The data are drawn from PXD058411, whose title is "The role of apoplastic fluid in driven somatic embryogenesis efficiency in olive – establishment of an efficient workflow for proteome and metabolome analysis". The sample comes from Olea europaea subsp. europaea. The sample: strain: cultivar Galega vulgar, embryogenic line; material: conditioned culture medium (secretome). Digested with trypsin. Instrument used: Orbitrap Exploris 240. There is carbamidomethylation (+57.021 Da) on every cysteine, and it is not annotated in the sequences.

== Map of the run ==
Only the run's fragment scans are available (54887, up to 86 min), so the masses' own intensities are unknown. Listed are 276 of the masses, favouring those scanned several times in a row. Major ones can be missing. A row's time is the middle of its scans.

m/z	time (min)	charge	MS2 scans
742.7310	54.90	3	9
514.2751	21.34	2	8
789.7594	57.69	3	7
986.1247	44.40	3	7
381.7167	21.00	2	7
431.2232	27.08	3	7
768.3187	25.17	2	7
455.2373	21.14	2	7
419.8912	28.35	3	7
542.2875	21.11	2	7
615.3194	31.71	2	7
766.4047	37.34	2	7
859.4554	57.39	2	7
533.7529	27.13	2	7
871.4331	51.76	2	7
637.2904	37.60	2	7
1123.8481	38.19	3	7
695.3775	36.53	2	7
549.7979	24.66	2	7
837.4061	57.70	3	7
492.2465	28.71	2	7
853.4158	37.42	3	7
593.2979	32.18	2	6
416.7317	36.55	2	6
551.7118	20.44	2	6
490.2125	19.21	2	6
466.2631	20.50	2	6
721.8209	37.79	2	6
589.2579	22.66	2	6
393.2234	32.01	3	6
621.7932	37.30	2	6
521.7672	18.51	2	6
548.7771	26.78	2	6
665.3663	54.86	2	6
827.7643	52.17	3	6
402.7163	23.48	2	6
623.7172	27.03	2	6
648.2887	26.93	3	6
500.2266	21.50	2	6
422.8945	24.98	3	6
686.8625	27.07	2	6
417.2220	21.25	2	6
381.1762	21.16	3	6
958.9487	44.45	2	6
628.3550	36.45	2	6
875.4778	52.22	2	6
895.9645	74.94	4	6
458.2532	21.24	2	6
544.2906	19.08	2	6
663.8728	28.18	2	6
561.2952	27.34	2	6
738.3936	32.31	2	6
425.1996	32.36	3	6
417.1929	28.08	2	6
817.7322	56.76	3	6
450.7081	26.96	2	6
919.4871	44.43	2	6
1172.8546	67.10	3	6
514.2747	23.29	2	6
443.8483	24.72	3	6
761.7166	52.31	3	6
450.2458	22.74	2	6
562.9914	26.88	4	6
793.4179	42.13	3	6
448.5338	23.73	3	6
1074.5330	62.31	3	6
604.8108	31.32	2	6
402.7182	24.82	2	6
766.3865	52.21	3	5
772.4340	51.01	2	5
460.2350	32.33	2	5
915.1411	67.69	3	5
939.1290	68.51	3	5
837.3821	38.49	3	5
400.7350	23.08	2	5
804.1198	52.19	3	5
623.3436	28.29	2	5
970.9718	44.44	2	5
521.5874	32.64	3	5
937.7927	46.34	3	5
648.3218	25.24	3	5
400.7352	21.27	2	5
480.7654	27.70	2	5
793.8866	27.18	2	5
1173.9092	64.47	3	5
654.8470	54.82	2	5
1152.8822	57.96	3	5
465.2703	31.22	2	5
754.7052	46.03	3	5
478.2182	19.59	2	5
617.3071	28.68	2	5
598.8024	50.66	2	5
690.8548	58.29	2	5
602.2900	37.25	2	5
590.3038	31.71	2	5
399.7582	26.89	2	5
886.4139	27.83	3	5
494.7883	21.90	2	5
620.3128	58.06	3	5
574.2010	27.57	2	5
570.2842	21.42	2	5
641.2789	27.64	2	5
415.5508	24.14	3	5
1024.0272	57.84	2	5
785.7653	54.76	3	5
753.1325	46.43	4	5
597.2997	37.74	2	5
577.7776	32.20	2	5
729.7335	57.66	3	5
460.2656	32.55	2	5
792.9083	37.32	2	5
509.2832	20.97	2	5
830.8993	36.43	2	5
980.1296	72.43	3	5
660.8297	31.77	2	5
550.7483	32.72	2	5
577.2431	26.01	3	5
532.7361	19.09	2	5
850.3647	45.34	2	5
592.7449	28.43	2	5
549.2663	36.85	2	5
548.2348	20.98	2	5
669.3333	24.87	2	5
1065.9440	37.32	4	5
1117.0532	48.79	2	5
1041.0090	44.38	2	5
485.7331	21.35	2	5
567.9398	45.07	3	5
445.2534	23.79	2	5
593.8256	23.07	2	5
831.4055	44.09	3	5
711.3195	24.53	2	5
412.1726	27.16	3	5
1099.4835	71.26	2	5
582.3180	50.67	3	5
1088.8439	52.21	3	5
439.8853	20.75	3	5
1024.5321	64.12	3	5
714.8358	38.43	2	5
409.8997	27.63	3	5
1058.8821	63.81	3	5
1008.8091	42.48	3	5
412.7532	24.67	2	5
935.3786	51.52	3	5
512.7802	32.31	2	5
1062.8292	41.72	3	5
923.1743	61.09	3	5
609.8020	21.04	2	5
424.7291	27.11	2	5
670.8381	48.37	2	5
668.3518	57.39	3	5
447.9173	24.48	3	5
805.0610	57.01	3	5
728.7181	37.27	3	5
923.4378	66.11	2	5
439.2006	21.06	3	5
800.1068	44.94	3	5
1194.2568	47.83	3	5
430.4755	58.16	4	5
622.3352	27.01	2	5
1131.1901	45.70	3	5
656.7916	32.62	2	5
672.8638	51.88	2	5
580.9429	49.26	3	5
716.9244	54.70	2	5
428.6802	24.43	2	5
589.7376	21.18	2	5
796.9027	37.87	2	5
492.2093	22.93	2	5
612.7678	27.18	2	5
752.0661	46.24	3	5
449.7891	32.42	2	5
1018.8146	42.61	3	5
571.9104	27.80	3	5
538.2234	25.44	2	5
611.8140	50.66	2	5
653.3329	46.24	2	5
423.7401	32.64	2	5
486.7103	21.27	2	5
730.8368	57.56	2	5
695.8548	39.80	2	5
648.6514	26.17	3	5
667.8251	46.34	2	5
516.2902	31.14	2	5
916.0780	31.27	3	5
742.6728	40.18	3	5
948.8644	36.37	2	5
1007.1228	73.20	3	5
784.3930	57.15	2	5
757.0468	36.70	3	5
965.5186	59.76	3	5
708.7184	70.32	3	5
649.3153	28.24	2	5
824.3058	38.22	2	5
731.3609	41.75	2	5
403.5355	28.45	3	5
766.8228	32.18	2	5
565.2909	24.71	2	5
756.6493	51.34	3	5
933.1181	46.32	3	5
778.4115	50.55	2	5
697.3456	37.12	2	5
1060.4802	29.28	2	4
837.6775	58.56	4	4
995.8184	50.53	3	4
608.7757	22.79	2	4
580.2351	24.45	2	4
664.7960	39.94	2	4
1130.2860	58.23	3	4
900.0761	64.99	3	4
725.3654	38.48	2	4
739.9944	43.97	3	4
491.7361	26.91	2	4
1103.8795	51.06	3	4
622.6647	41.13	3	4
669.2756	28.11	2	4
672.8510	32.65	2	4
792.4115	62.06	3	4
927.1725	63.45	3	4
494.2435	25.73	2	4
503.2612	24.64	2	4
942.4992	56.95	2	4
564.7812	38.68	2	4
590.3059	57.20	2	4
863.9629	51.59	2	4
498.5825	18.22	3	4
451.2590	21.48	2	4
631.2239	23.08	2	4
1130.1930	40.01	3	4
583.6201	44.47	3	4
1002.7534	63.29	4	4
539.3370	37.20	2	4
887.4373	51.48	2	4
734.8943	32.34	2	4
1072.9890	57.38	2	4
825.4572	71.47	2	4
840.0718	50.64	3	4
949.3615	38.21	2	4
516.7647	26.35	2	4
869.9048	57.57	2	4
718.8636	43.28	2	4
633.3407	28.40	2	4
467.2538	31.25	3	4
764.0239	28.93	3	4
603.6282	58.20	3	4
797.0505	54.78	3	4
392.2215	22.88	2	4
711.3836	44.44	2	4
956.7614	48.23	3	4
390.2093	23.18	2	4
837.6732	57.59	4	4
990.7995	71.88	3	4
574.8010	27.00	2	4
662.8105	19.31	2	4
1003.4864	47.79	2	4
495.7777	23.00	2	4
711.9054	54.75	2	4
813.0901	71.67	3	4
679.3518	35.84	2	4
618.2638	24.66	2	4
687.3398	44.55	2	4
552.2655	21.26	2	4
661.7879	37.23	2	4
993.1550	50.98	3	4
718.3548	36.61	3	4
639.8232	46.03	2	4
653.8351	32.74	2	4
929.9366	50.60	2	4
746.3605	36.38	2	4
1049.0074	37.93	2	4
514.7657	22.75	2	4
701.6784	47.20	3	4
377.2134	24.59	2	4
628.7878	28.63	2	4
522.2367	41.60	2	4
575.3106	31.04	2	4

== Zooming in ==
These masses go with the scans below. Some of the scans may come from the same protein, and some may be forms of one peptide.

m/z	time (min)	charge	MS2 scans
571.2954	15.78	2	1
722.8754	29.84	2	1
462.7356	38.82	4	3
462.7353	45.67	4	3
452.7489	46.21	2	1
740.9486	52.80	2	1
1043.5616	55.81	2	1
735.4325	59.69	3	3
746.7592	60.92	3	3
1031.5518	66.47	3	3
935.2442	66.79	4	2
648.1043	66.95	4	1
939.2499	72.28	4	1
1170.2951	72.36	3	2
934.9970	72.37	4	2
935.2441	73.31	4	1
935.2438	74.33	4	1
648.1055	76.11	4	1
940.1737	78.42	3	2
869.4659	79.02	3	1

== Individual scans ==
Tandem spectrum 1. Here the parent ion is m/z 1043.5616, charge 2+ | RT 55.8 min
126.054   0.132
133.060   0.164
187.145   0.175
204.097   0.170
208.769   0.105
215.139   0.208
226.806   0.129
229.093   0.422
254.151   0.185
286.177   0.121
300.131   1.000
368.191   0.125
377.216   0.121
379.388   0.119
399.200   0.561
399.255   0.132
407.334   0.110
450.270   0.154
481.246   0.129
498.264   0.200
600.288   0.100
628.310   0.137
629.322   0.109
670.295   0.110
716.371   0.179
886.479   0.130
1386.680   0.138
Fragment ions:
b3 300.13
b4 399.20
b2 229.09
IT internal 215.14
b5 498.26
PGV internal 254.15
b7 716.37
IT-CO internal 187.15
y2 204.10
y1 133.06
b6-NH3 628.31
b9 886.48
b5-NH3 481.25
NPGV internal 368.19
TIA internal 286.18
Leading candidate: NNAVVFAGLSSQNPGVITIAN
ID confidence: 90%
Could also be: none found

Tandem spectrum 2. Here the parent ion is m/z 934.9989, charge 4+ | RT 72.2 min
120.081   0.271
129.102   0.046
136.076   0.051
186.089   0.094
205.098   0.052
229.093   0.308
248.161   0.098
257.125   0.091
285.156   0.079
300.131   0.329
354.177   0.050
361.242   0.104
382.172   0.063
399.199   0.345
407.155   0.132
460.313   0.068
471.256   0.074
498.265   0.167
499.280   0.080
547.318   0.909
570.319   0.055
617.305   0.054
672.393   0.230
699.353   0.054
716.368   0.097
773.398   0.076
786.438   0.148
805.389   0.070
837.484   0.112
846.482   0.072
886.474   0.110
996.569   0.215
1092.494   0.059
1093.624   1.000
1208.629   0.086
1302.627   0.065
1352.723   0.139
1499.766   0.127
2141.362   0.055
Relative to scan 1, the neutral mass is about 1650.86 Da heavier. Recurring here: that scan's b2, b3, b4, b5, b7 and b9.
Fragment ions:
y10 1093.62
y10 2+ 547.32
b4 399.20
b3 300.13
b2 229.09
imm. F 120.08
y6 672.39
y9 996.57
b5 498.27
y7 786.44
y13 1352.72
FGSD internal 407.16
y14 1499.77
b9 886.47
y3 361.24
y2 248.16
b7 716.37
NA internal 186.09
ANA internal 257.13
y11 1208.63
NAV internal 285.16
b8 773.40
y4 460.31
b13 1302.63
b4-NH3 382.17
b7-NH3 699.35
FG internal 205.10
y1-H2O 129.10
Leading candidate: NNAVVFAGLSSQNPGVITIANAVFGSDPPINPDVLTK
ID confidence: 99%
Could also be: none found

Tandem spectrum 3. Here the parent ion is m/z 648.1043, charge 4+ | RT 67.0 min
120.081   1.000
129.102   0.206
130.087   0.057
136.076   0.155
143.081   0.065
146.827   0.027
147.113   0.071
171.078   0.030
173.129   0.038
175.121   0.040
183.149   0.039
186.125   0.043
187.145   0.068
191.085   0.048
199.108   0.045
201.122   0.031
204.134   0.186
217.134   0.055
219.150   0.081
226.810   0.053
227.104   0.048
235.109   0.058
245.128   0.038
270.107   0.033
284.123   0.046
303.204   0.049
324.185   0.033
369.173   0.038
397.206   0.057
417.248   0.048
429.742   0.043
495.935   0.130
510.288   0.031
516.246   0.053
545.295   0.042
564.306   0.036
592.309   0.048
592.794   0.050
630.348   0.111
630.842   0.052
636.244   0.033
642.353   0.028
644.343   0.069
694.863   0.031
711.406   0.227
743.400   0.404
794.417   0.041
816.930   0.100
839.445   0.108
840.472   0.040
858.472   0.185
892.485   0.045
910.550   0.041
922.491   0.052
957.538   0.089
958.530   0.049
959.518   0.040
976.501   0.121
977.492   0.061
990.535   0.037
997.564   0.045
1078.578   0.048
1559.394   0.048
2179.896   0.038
Fragment ions:
imm. F 120.08
y13 2+ 743.40
b7 711.41
y1-H2O 129.10
y2 204.13
b8 858.47
y13 3+ 495.94
y8 976.50
y11 2+ 630.35
y7 839.45
y14 2+ 816.93
b9 957.54
y1 147.11
a2 187.15
y1-NH3 130.09
PEGL internal 397.21
FP-CO internal 217.13
PGDVF internal 516.25
y3 303.20
y4 417.25
PE internal 227.10
b19-NH3 2+ 1078.58
PEG internal 284.12
PE-CO internal 199.11
b8 2+ 429.74
y2-H2O 186.13
y9 2+ 545.30
b8-H2O 840.47
FP internal 245.13
y5 564.31
PGD internal 270.11
y12 2+ 694.86
Leading candidate: TLKPGDVFVFPEGLIHFQFNVGK
ID confidence: 99%
Could also be: none found

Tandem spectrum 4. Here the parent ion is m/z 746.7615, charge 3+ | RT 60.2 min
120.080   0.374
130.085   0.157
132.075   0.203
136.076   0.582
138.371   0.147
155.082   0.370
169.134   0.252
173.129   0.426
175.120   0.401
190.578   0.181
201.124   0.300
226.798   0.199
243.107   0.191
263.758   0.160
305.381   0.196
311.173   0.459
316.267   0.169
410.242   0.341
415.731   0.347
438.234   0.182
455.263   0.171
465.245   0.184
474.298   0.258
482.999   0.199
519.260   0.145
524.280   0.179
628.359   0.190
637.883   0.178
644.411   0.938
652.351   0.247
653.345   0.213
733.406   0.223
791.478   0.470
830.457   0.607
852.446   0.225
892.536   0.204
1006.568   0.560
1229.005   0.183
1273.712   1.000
Fragment ions:
y12 1273.71
y6 644.41
y9 1006.57
y7 791.48
PVN internal 311.17
a2 173.13
y1 175.12
imm. F 120.08
PG internal 155.08
PVNV internal 410.24
b2 201.12
y4 474.30
b8 852.45
y8 892.54
NQ internal 243.11
y12-H2O 2+ 628.36
PVNVN internal 524.28
VNQL internal 455.26
Leading candidate: VTPVNVNQLPGLNTFGISLVR
ID confidence: 90%
Could also be: none found

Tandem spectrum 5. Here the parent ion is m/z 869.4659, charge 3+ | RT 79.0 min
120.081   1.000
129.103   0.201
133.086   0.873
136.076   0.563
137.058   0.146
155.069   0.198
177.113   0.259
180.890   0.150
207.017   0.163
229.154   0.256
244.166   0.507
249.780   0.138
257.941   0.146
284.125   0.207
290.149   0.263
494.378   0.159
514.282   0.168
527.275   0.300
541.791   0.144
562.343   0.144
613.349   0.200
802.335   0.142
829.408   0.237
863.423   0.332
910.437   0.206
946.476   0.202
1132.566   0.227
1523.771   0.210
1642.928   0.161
Fragment ions:
imm. F 120.08
imm. Y 136.08
y2 244.17
y5 527.28
y8 829.41
y11 1132.57
b3-H2O 284.13
y1-H2O 129.10
b6 613.35
b5 514.28
Leading candidate: ATEVLVVVEGTLYVGFVTSNPADPK picked at isotope +1
ID confidence: 90%
Could also be: none found

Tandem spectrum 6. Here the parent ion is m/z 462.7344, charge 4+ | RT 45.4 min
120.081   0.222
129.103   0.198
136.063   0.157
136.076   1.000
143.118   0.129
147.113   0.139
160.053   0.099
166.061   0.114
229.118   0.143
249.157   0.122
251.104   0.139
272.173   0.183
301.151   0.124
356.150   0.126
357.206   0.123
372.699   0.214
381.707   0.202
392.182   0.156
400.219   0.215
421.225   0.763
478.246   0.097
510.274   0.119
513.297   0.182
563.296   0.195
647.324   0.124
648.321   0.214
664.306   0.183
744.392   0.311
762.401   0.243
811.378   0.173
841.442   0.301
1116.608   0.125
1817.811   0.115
Fragment ions:
imm. Y 136.08
y7 2+ 421.23
y6 744.39
y7 841.44
y6 2+ 372.70
y10 2+ 563.30
y2 272.17
b3 392.18
b2 229.12
y4 510.27
y8 2+ 478.25
Leading candidate: IDYAPYGLNPPHTHPR
ID confidence: 99%
Could also be: none found

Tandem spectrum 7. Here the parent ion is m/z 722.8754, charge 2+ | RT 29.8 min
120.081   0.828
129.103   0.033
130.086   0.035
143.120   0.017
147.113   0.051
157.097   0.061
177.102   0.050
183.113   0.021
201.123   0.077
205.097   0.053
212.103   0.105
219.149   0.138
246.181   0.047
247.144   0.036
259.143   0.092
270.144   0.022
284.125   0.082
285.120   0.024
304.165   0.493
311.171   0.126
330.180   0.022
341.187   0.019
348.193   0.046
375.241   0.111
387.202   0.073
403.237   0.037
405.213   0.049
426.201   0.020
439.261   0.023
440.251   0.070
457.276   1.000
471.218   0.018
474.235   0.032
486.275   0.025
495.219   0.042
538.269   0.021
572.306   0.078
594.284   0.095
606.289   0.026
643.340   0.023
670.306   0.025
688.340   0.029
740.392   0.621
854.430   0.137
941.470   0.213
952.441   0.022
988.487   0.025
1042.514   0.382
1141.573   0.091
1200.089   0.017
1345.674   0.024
Fragment ions:
y4 457.28
imm. F 120.08
y7 740.39
b3 304.17
y10 1042.51
y9 941.47
FV-CO internal 219.15
y8 854.43
PNV internal 311.17
a4 375.24
NP internal 212.10
PADPNV internal 594.28
y11 1141.57
PAD internal 284.13
y5 572.31
VT internal 201.12
y4-NH3 440.25
b2 157.10
GF internal 205.10
y1 147.11
GF-CO internal 177.10
GFVT internal 405.21
y2 246.18
FVT internal 348.19
PADPN internal 495.22
b4 403.24
FV internal 247.14
y1-NH3 130.09
a2 129.10
b5-H2O 486.28
y13 1345.67
y6 643.34
FVT-H2O internal 330.18
VT-H2O internal 183.11
DPNV internal 426.20
Leading candidate: VGFVTSNPADPNVK
ID confidence: 99%
Could also be: none found

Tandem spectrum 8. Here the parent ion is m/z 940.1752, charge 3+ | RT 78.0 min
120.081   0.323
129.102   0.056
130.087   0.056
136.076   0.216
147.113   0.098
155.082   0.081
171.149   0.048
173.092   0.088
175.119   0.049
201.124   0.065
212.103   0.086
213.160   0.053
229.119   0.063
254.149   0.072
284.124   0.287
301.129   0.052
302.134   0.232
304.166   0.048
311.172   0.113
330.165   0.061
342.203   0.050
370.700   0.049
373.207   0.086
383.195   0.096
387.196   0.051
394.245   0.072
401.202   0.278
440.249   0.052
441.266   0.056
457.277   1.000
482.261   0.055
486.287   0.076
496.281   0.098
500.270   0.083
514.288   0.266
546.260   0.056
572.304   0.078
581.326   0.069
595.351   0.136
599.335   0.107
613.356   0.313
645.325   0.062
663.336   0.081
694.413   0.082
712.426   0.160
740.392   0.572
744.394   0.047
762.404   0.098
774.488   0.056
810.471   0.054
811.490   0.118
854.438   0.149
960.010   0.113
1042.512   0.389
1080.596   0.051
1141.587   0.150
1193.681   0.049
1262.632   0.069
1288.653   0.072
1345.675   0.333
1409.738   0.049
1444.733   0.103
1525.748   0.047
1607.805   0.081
Relative to scan 7, the neutral mass is about 1373.77 Da heavier. The peaks in common include scan 7's y1, y4, y5, y7, y8, y10, y11 and y13.
Fragment ions:
y4 457.28
y7 740.39
y10 1042.51
y13 1345.68
imm. F 120.08
b6 613.36
b3-H2O 284.12
b4 401.20
b5 514.29
b3 302.13
imm. Y 136.08
b7 712.43
y11 1141.59
y8 854.44
b6-H2O 595.35
b8 811.49
PNV internal 311.17
y14 1444.73
y1 147.11
b5-H2O 496.28
b4-H2O 383.20
b2 173.09
a4 373.21
NP internal 212.10
b7-H2O 694.41
b2-H2O 155.08
y15 1607.81
y5 572.30
y12 1288.65
VT internal 201.12
EV internal 229.12
TEV internal 330.17
y1-NH3 130.09
y1-H2O 129.10
VL internal 213.16
y4-NH3 440.25
b11-H2O 1080.60
EVL internal 342.20
y7 2+ 370.70
b12-H2O 1193.68
p 2+ 1409.74
VGF internal 304.17
Leading candidate: ATEVLVVVEGTLYVGFVTSNPADPNVK
ID confidence: 90%
Could also be: none found

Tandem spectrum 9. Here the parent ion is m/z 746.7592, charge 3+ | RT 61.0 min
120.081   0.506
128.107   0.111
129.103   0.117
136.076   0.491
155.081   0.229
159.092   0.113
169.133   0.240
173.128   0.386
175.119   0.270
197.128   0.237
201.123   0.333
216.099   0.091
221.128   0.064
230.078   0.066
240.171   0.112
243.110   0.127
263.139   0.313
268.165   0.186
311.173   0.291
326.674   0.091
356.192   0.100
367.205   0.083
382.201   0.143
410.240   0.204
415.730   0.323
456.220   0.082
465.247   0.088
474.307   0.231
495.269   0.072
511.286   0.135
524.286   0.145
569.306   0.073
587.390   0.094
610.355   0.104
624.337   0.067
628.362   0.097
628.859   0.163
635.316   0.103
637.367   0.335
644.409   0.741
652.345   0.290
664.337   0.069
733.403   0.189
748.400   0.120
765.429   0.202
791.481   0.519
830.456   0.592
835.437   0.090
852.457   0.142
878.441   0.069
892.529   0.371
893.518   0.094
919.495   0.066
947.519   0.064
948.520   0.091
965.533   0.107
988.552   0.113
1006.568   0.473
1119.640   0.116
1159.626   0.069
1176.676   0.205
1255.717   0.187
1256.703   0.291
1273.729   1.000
Same precursor as scan 4. The peaks in common include scan 4's b8, y1, y4, y6, y7, y8, y9 and y12.
Fragment ions:
y12 1273.73
y6 644.41
y7 791.48
imm. F 120.08
y9 1006.57
a2 173.13
y8 892.53
y12 2+ 637.37
b2 201.12
PVN internal 311.17
y12-NH3 1256.70
PVNVNQ internal 652.35
y1 175.12
PV-CO internal 169.13
PV internal 197.13
y4 474.31
PG internal 155.08
y11 1176.68
PVNV internal 410.24
y12-H2O 1255.72
LPG internal 268.17
y12-NH3 2+ 628.86
PVNVN internal 524.29
b8 852.46
b5 511.29
NQ internal 243.11
p 2+ 1119.64
y9-H2O 988.55
b9 965.53
b6 610.36
NQL internal 356.19
y12-H2O 2+ 628.36
y5 587.39
b9-NH3 948.52
NT internal 216.10
b8-NH3 835.44
NVNQ internal 456.22
y9-NH3 2+ 495.27
Leading candidate: VTPVNVNQLPGLNTFGISLVR
ID confidence: 99%
Could also be: none found

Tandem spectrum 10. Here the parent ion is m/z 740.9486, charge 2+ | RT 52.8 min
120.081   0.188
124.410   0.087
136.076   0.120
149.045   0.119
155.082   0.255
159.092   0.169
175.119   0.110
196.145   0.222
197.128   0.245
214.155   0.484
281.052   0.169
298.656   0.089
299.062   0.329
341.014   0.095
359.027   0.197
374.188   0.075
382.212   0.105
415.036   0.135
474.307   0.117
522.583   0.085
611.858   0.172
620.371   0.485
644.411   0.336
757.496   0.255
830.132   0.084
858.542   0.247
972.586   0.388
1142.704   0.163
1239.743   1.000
Fragment ions:
y12 1239.74
y12 2+ 620.37
a2 214.16
y9 972.59
y6 644.41
y7 757.50
PG internal 155.08
y8 858.54
y12-NH3 2+ 611.86
y11 1142.70
y4 474.31
y1 175.12
PGLN internal 382.21
Leading candidate: QLPGLNTLGISLVR
ID confidence: 99%
Could also be: none found

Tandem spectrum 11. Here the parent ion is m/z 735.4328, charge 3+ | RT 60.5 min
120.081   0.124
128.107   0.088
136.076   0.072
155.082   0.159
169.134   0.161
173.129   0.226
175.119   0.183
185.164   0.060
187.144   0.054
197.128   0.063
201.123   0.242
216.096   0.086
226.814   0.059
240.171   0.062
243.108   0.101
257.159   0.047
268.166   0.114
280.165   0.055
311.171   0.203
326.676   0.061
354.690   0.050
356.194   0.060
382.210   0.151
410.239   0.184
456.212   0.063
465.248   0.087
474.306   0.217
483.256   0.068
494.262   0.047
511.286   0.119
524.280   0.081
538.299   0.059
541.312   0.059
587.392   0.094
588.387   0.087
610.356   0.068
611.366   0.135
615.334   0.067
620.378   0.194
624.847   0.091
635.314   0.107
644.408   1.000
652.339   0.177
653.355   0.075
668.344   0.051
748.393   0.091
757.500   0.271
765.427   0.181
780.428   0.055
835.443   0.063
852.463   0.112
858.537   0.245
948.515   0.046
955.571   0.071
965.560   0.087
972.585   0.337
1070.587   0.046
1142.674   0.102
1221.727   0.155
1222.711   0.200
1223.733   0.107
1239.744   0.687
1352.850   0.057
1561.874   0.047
Against scan 10, the neutral mass is about 723.39 Da heavier. The peaks in common include that scan's y1, y4, y6, y7, y8, y9, y12 and y12 2+.
Fragment ions:
y6 644.41
y12 1239.74
y9 972.59
y7 757.50
y8 858.54
b2 201.12
a2 173.13
y4 474.31
PVN internal 311.17
y12-NH3 1222.71
y12 2+ 620.38
PVNV internal 410.24
y1 175.12
PVNVNQ internal 652.34
PV-CO internal 169.13
PG internal 155.08
y12-H2O 1221.73
PGLN internal 382.21
y12-H2O 2+ 611.37
b5 511.29
LPG internal 268.17
b8 852.46
y11 1142.67
NQ internal 243.11
y5 587.39
b9 965.56
NT internal 216.10
PVNVN internal 524.28
y9-NH3 955.57
b6 610.36
PGLNT internal 483.26
PV internal 197.13
b8-NH3 835.44
NQL internal 356.19
y13 1352.85
b3-H2O 280.17
y2-NH3 257.16
b5-NH3 494.26
b9-NH3 948.52
Leading candidate: VTPVNVNQLPGLNTLGISLVR
ID confidence: 99%
Could also be: none found

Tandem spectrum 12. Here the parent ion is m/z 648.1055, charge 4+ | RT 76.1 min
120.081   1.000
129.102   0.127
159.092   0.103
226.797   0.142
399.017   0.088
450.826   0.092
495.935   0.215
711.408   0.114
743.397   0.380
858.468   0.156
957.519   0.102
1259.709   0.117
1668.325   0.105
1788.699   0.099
Same precursor as scan 3, but 9 min later. Shared peaks include that scan's b7, b8, y13 2+ and y13 3+.
Fragment ions:
imm. F 120.08
y13 2+ 743.40
y13 3+ 495.94
b8 858.47
y1-H2O 129.10
y11 1259.71
b7 711.41
Leading candidate: TLKPGDVFVFPEGLIHFQFNVGK
ID confidence: 60%
Could also be: none found

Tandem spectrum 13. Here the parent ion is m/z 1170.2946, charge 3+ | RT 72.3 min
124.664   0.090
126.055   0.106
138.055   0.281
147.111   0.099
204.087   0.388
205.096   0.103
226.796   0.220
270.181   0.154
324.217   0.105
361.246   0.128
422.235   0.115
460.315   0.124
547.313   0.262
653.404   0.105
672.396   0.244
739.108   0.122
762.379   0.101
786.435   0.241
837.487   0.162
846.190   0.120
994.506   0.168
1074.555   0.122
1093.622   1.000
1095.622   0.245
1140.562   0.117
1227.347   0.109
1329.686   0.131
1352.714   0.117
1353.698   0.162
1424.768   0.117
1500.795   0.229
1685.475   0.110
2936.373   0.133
Relative to scan 2, this peptide measures about 228.10 Da lighter. Shared peaks include scan 2's y3, y4, y6, y7, y10, y10 2+ and y13.
Fragment ions:
y10 1093.62
y10 2+ 547.31
y6 672.40
y7 786.44
b3 270.18
y3 361.25
y4 460.32
b11 1074.56
y13 1352.71
FG internal 205.10
y1 147.11
Leading candidate: AVVFAGLSSQNPGVITIANAVFGSDPPINPDVLTK
ID confidence: 90%
Could also be: none found

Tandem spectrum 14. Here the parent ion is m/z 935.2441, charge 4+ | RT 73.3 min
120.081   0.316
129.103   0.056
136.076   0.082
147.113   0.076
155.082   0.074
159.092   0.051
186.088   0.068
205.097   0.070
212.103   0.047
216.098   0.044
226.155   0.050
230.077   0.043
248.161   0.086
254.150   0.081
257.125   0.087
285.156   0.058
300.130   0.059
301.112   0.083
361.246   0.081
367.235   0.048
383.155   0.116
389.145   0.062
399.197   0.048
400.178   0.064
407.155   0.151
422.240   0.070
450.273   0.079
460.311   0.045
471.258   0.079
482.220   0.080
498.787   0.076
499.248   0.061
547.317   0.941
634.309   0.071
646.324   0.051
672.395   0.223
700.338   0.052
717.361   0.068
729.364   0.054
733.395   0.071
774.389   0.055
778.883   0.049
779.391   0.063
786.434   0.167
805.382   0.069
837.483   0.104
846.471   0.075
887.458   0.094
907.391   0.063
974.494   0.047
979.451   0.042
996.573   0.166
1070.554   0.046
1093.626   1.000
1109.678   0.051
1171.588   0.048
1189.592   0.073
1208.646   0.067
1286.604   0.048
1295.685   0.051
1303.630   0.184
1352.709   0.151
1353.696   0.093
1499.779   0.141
Against scan 2, the neutral mass is about 0.98 Da heavier. The peaks in common include scan 2's y6, y7, y9, y10, y10 2+, y11, y13 and y14. Moved by the same mass: scan 2's b2 to 230.08, b3 to 301.11, b4 to 400.18, b5 to 499.25, b7 to 717.36.
Fragment ions:
y10 1093.63
y10 2+ 547.32
imm. F 120.08
y6 672.40
b13 1303.63
y7 786.43
y9 996.57
FGSD internal 407.16
y13 1352.71
y14 1499.78
b4-NH3 383.16
b9 887.46
ANA internal 257.13
y2 248.16
b3 301.11
y3 361.25
PGV internal 254.15
b5-NH3 482.22
a5 471.26
y1 147.11
y9 2+ 498.79
PG internal 155.08
b12 1189.59
PPIN internal 422.24
FG internal 205.10
AN internal 186.09
b7 717.36
y11 1208.65
b4 400.18
b5 499.25
NAV internal 285.16
y1-H2O 129.10
b8 774.39
b7-NH3 700.34
y12 1295.69
b6 646.32
b12-H2O 1171.59
PGVI internal 367.24
b13-NH3 1286.60
NP internal 212.10
b10 974.49
y4 460.31
SQ internal 216.10
b2 230.08
Leading candidate: NN(deam)AVVFAGLSSQNPGVITIANAVFGSDPPINPDVLTK
ID confidence: 85%
Could also be: N(deam)NAVVFAGLSSQNPGVITIANAVFGSDPPINPDVLTK (10%)

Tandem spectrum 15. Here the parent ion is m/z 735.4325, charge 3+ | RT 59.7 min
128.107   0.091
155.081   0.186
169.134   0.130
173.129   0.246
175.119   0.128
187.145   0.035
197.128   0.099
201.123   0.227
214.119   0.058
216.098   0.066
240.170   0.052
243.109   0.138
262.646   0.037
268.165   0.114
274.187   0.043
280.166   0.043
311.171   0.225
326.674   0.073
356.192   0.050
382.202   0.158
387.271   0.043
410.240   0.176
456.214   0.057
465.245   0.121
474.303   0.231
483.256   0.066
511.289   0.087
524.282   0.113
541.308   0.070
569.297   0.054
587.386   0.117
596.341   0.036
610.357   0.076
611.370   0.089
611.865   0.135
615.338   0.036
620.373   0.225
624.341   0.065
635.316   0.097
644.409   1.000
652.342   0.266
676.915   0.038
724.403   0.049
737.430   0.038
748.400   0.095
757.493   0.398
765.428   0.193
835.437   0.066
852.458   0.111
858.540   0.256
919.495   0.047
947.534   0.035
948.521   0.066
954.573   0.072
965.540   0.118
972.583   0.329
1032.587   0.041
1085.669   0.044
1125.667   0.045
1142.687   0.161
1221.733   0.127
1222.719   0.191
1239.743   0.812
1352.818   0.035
The same precursor as scan 11. The peaks in common include that scan's y5, y6, y7, y8, y9, y11, y12 and y12 2+.
Fragment ions:
y6 644.41
y12 1239.74
y7 757.49
y9 972.58
PVNVNQ internal 652.34
y8 858.54
a2 173.13
y4 474.30
b2 201.12
y12 2+ 620.37
PVN internal 311.17
y12-NH3 1222.72
PG internal 155.08
PVNV internal 410.24
y11 1142.69
NQ internal 243.11
y12-NH3 2+ 611.87
PV-CO internal 169.13
y1 175.12
y12-H2O 1221.73
b9 965.54
y5 587.39
LPG internal 268.17
PVNVN internal 524.28
b8 852.46
PV internal 197.13
y12-H2O 2+ 611.37
b5 511.29
b6 610.36
y9-H2O 954.57
b8-NH3 835.44
b9-NH3 948.52
PGLNT internal 483.26
NT internal 216.10
VN internal 214.12
NQL internal 356.19
b7 724.40
y11-NH3 1125.67
y10 1085.67
y2 274.19
b3-H2O 280.17
y3 387.27
y13 2+ 676.92
PGLNTL internal 596.34
b9-H2O 947.53
y13 1352.82
Leading candidate: VTPVNVNQLPGLNTLGISLVR
ID confidence: 99%
Could also be: none found

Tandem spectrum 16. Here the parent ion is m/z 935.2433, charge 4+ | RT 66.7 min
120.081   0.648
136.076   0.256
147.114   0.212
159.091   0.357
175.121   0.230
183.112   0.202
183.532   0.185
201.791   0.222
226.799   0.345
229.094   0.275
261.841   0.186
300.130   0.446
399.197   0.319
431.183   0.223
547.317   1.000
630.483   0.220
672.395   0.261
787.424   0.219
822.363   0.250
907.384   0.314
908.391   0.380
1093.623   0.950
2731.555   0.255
Fragment ions:
y10 2+ 547.32
y10 1093.62
imm. F 120.08
b3 300.13
b4 399.20
b2 229.09
y6 672.40
y1 147.11
Leading candidate: NNAVVFAGLSSQNPGVITIANAVFGSDPPINPDVLTK picked at isotope +1
ID confidence: 30%
Could also be: NNAVVFAGLSSQN(deam)PGVITIANAVFGSDPPINPDVLTK (15%); NNAVVFAGLSSQNPGVITIAN(deam)AVFGSDPPINPDVLTK (15%)

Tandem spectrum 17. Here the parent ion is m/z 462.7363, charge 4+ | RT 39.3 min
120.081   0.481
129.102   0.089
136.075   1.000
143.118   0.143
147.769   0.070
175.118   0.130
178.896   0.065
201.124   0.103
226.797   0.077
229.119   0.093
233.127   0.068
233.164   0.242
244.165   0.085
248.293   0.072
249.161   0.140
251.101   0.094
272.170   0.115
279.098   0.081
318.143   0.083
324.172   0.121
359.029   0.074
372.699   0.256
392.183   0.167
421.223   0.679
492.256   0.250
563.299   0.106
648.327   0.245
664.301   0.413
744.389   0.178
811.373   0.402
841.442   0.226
Same precursor as scan 6, but 6 min earlier. Recurring here: that scan's b2, b3, y2, y6, y6 2+, y7, y7 2+ and y10 2+.
Fragment ions:
imm. Y 136.08
y7 2+ 421.22
y6 2+ 372.70
y7 841.44
y6 744.39
b3 392.18
y1 175.12
y5 2+ 324.17
y2 272.17
y10 2+ 563.30
a2 201.12
DY-CO internal 251.10
b2 229.12
PYG internal 318.14
DY internal 279.10
Leading candidate: IDYAPYGLNPPHTHPR
ID confidence: 99%
Could also be: none found

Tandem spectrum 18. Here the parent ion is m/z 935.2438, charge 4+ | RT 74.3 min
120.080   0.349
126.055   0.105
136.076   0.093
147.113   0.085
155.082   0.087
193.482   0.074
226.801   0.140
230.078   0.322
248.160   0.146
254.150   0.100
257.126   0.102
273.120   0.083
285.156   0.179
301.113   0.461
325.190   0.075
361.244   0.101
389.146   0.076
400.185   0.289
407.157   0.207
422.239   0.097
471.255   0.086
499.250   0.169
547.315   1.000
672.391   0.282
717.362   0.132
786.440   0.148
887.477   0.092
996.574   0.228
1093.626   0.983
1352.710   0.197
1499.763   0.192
Same precursor as scan 14. A modification may sit on another residue here, which would move the fragments between the two sites. Shared peaks include that scan's y3, y6, y7, y9, y10, y10 2+, y13 and y14.
Fragment ions:
y10 2+ 547.32
y10 1093.63
b3 301.11
imm. F 120.08
b2 230.08
b4 400.19
y6 672.39
y9 996.57
FGSD internal 407.16
y13 1352.71
y14 1499.76
NAV internal 285.16
b5 499.25
y7 786.44
y2 248.16
b7 717.36
ANA internal 257.13
y3 361.24
PGV internal 254.15
PPIN internal 422.24
b9 887.48
PG internal 155.08
a5 471.26
y1 147.11
a3 273.12
PIN internal 325.19
Leading candidate: N(deam)NAVVFAGLSSQNPGVITIANAVFGSDPPINPDVLTK
ID confidence: 50%
Could also be: NN(deam)AVVFAGLSSQNPGVITIANAVFGSDPPINPDVLTK (40%)

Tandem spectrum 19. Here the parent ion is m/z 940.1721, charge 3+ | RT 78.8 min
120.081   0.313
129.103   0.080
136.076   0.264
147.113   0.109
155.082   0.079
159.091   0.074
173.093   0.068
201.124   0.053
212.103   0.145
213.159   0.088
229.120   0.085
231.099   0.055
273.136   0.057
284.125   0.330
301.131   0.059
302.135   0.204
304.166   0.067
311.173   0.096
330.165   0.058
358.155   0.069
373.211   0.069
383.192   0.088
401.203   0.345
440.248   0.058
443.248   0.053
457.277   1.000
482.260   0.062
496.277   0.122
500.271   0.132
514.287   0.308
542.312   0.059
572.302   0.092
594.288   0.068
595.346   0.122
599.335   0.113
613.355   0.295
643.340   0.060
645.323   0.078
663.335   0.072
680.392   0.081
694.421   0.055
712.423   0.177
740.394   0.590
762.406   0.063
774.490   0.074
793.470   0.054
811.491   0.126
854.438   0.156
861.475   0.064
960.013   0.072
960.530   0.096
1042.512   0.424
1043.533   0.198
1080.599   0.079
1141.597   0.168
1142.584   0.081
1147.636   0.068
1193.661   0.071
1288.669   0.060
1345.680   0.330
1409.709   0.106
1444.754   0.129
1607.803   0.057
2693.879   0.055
The same precursor as scan 8. Shared peaks include that scan's y5, y7, y8, y10, y11, y13, y14 and y15.
Fragment ions:
y4 457.28
y7 740.39
y10 1042.51
b4 401.20
b3-H2O 284.13
y13 1345.68
imm. F 120.08
b5 514.29
b6 613.36
imm. Y 136.08
b3 302.14
b7 712.42
y11 1141.60
y8 854.44
NP internal 212.10
y14 1444.75
b8 811.49
b6-H2O 595.35
b5-H2O 496.28
y1 147.11
PNV internal 311.17
y5 572.30
b4-H2O 383.19
VL internal 213.16
EV internal 229.12
y1-H2O 129.10
b11-H2O 1080.60
b2-H2O 155.08
a4 373.21
b2 173.09
PADPNV internal 594.29
VGF internal 304.17
y6 643.34
TEV internal 330.17
y4-NH3 440.25
y15 1607.80
TE internal 231.10
b7-H2O 694.42
TEVL internal 443.25
VT internal 201.12
Leading candidate: ATEVLVVVEGTLYVGFVTSNPADPNVK
ID confidence: 99%
Could also be: none found

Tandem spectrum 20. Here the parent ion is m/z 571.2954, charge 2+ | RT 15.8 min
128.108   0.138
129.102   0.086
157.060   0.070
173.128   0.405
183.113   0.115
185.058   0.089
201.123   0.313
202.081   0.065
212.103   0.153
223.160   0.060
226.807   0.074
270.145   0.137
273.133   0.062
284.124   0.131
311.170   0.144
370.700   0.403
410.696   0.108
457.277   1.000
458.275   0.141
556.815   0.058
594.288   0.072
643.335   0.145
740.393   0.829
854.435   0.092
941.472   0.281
Relative to scan 7, this peptide measures about 303.16 Da lighter. Shared peaks include scan 7's y4, y6, y7, y8 and y9.
Fragment ions:
y4 457.28
y7 740.39
a2 173.13
y7 2+ 370.70
b2 201.12
y9 941.47
NP internal 212.10
y6 643.34
PNV internal 311.17
b3-H2O 270.15
PAD internal 284.12
b2-H2O 183.11
y8 854.44
y1-H2O 129.10
PADPNV internal 594.29
SN internal 202.08
Leading candidate: VTSNPADPNVK
ID confidence: 99%
Could also be: none found

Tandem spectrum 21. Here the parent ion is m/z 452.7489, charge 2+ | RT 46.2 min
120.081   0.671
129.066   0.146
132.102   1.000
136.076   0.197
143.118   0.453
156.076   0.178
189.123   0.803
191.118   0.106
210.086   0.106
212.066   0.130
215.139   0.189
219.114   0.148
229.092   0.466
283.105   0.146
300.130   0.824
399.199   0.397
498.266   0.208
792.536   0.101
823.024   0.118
Relative to scan 1, the neutral mass is about 1181.63 Da lighter. The peaks in common include that scan's b2, b3, b4 and b5.
Fragment ions:
y1 132.10
b3 300.13
y2 189.12
imm. F 120.08
b2 229.09
b4 399.20
b5 498.27
FA internal 219.11
AG internal 129.07
b3-NH3 283.11
b2-NH3 212.07
FA-CO internal 191.12
Leading candidate: NNAVVFAGL
ID confidence: 99%
Could also be: none found

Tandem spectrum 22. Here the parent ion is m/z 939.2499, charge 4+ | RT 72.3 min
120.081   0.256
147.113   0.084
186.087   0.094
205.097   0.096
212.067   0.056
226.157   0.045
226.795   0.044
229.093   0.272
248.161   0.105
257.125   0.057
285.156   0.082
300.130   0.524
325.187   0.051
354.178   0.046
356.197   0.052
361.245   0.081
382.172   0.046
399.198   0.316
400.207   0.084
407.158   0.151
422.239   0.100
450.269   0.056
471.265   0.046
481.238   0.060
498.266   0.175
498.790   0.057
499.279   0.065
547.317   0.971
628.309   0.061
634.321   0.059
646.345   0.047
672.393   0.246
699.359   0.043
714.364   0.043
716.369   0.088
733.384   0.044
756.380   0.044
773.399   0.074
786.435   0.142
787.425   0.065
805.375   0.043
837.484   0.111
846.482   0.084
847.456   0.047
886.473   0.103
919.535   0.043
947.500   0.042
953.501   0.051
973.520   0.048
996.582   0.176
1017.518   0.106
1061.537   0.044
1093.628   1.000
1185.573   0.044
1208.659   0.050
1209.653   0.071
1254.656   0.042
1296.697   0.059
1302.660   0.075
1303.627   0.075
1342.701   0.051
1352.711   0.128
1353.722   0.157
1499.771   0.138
Fragment ions:
y10 1093.63
y10 2+ 547.32
imm. F 120.08
y6 672.39
y9 996.58
y13 isotope 1353.72
FGSD internal 407.16
y7 786.44
y14 1499.77
y13 1352.71
y2 248.16
PPIN internal 422.24
FG internal 205.10
AN internal 186.09
y1 147.11
NAV internal 285.16
y3 361.25
y24-NH3 2+ 1209.65
PPINPD internal 634.32
y9 2+ 498.79
ANA internal 257.13
y8 2+ 450.27
ANAV internal 356.20
PIN internal 325.19
y11 1208.66
b14-NH3 2+ 699.36
Leading candidate: KN(deam)AVVFAGLSSQNPGVITIANAVFGSDPPINPDVLTK picked at isotope +2
ID confidence: 30%
Could also be: KNAVVFAGLSSQN(deam)PGVITIANAVFGSDPPINPDVLTK picked at isotope +2 (25%); KNAVVFAGLSSQNPGVITIAN(deam)AVFGSDPPINPDVLTK picked at isotope +2 (20%); KNAVVFAGLSSQNPGVITIANAVFGSDPPINPDVLTK picked at isotope +3 (5%)

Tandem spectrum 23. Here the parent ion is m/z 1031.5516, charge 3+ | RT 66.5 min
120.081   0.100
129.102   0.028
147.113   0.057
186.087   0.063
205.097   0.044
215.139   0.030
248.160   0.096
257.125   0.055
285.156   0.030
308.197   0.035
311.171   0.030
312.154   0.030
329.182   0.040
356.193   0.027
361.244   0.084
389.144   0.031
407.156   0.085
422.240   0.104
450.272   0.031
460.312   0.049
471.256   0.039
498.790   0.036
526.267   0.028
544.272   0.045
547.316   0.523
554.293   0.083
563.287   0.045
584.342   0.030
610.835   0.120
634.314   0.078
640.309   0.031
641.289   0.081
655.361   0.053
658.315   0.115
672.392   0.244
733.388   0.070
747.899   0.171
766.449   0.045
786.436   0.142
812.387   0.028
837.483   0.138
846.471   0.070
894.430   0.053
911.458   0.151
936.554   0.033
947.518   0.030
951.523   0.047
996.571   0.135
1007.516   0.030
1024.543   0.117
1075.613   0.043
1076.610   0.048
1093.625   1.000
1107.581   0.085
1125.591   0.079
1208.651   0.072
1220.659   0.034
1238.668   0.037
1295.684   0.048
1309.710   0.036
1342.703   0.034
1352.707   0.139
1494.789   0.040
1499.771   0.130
Relative to scan 13, this peptide measures about 416.23 Da lighter. The peaks in common include scan 13's y1, y3, y4, y6, y7, y10, y10 2+ and y13. Moved by the same mass: scan 13's b11 to 658.32 (b7 here).
Fragment ions:
y10 1093.63
y10 2+ 547.32
y6 672.39
b10 911.46
y7 786.44
y13 1352.71
y9 996.57
y14 1499.77
b11 1024.54
b7 658.32
PPIN internal 422.24
imm. F 120.08
y2 248.16
FGSD internal 407.16
b12-H2O 1107.58
y3 361.24
b7-NH3 641.29
b12 1125.59
y11 1208.65
AN internal 186.09
y1 147.11
ANA internal 257.13
b10-NH3 894.43
y6-NH3 655.36
y4 460.31
y12 1295.68
y10-H2O isotope 1076.61
b6 544.27
FG internal 205.10
y10-H2O 1075.61
b4 329.18
b16 1494.79
b13 1238.67
b14 1309.71
y9 2+ 498.79
PPI internal 308.20
b13-H2O 1220.66
b7-H2O 640.31
IT internal 215.14
b4-H2O 311.17
NAV internal 285.16
PDV internal 312.15
b11-NH3 1007.52
y1-H2O 129.10
b9 812.39
ANAV internal 356.19
Leading candidate: AGLSSQNPGVITIANAVFGSDPPINPDVLTK
ID confidence: 99%
Could also be: none found

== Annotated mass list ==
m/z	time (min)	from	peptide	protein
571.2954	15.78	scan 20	VTSNPADPNVK	Germin 2-1 isoform X1 (A0A8S0QK06)
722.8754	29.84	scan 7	VGFVTSNPADPNVK	Germin 2-1 isoform X1 (A0A8S0QK06)
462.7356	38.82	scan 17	IDYAPYGLNPPHTHPR	Germin 2-1 isoform X1 (A0A8S0QK06)
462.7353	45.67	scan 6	IDYAPYGLNPPHTHPR	Germin 2-1 isoform X1 (A0A8S0QK06)
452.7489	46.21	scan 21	NNAVVFAGL	a variant or close relative of Germin 2-1 isoform X1 (A0A8S0QK06)
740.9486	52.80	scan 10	QLPGLNTLGISLVR	Germin 2-1 isoform X1 (A0A8S0QK06)
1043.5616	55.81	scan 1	NNAVVFAGLSSQNPGVITIAN	a variant or close relative of Germin 2-1 isoform X1 (A0A8S0QK06)
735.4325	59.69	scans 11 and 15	VTPVNVNQLPGLNTLGISLVR	Germin 2-1 isoform X1 (A0A8S0QK06)
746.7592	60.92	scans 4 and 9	VTPVNVNQLPGLNTFGISLVR	a variant or close relative of Germin 2-1 isoform X1 (A0A8S0QK06)
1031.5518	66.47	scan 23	AGLSSQNPGVITIANAVFGSDPPINPDVLTK	Germin 2-1 isoform X1 (A0A8S0QK06)
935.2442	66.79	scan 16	NNAVVFAGLSSQNPGVITIANAVFGSDPPINPDVLTK picked at isotope +1 (only a guess)	a variant or close relative of Germin 2-1 isoform X1 (A0A8S0QK06), if the peptide is right
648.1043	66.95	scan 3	TLKPGDVFVFPEGLIHFQFNVGK	Germin 2-1 isoform X1 (A0A8S0QK06)
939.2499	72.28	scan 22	KN(deam)AVVFAGLSSQNPGVITIANAVFGSDPPINPDVLTK picked at isotope +2 (uncertain)	Germin 2-1 isoform X1 (A0A8S0QK06)
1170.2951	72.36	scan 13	AVVFAGLSSQNPGVITIANAVFGSDPPINPDVLTK	Germin 2-1 isoform X1 (A0A8S0QK06)
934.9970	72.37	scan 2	NNAVVFAGLSSQNPGVITIANAVFGSDPPINPDVLTK	a variant or close relative of Germin 2-1 isoform X1 (A0A8S0QK06)
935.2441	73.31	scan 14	NN(deam)AVVFAGLSSQNPGVITIANAVFGSDPPINPDVLTK (site uncertain)	a variant or close relative of Germin 2-1 isoform X1 (A0A8S0QK06)
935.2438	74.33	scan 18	N(deam)NAVVFAGLSSQNPGVITIANAVFGSDPPINPDVLTK (site uncertain)	a variant or close relative of Germin 2-1 isoform X1 (A0A8S0QK06)
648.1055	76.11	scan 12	TLKPGDVFVFPEGLIHFQFNVGK (uncertain)	Germin 2-1 isoform X1 (A0A8S0QK06), if the peptide is right
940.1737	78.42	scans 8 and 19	ATEVLVVVEGTLYVGFVTSNPADPNVK	Germin 2-1 isoform X1 (A0A8S0QK06)
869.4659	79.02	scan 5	ATEVLVVVEGTLYVGFVTSNPADPK picked at isotope +1	a variant or close relative of Germin 2-1 isoform X1 (A0A8S0QK06)

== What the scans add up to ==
- Scans 1, 2, 3, 4, 5, 6, 7, 8, 9, 10, 11, 13, 14, 15, 17, 18, 19, 20, 21, 22 and 23: 15 peptides of Germin 2-1 isoform X1 (OLEA9_A104942, A0A8S0QK06) or of its close relatives. Scans 12 and 16 may belong here too.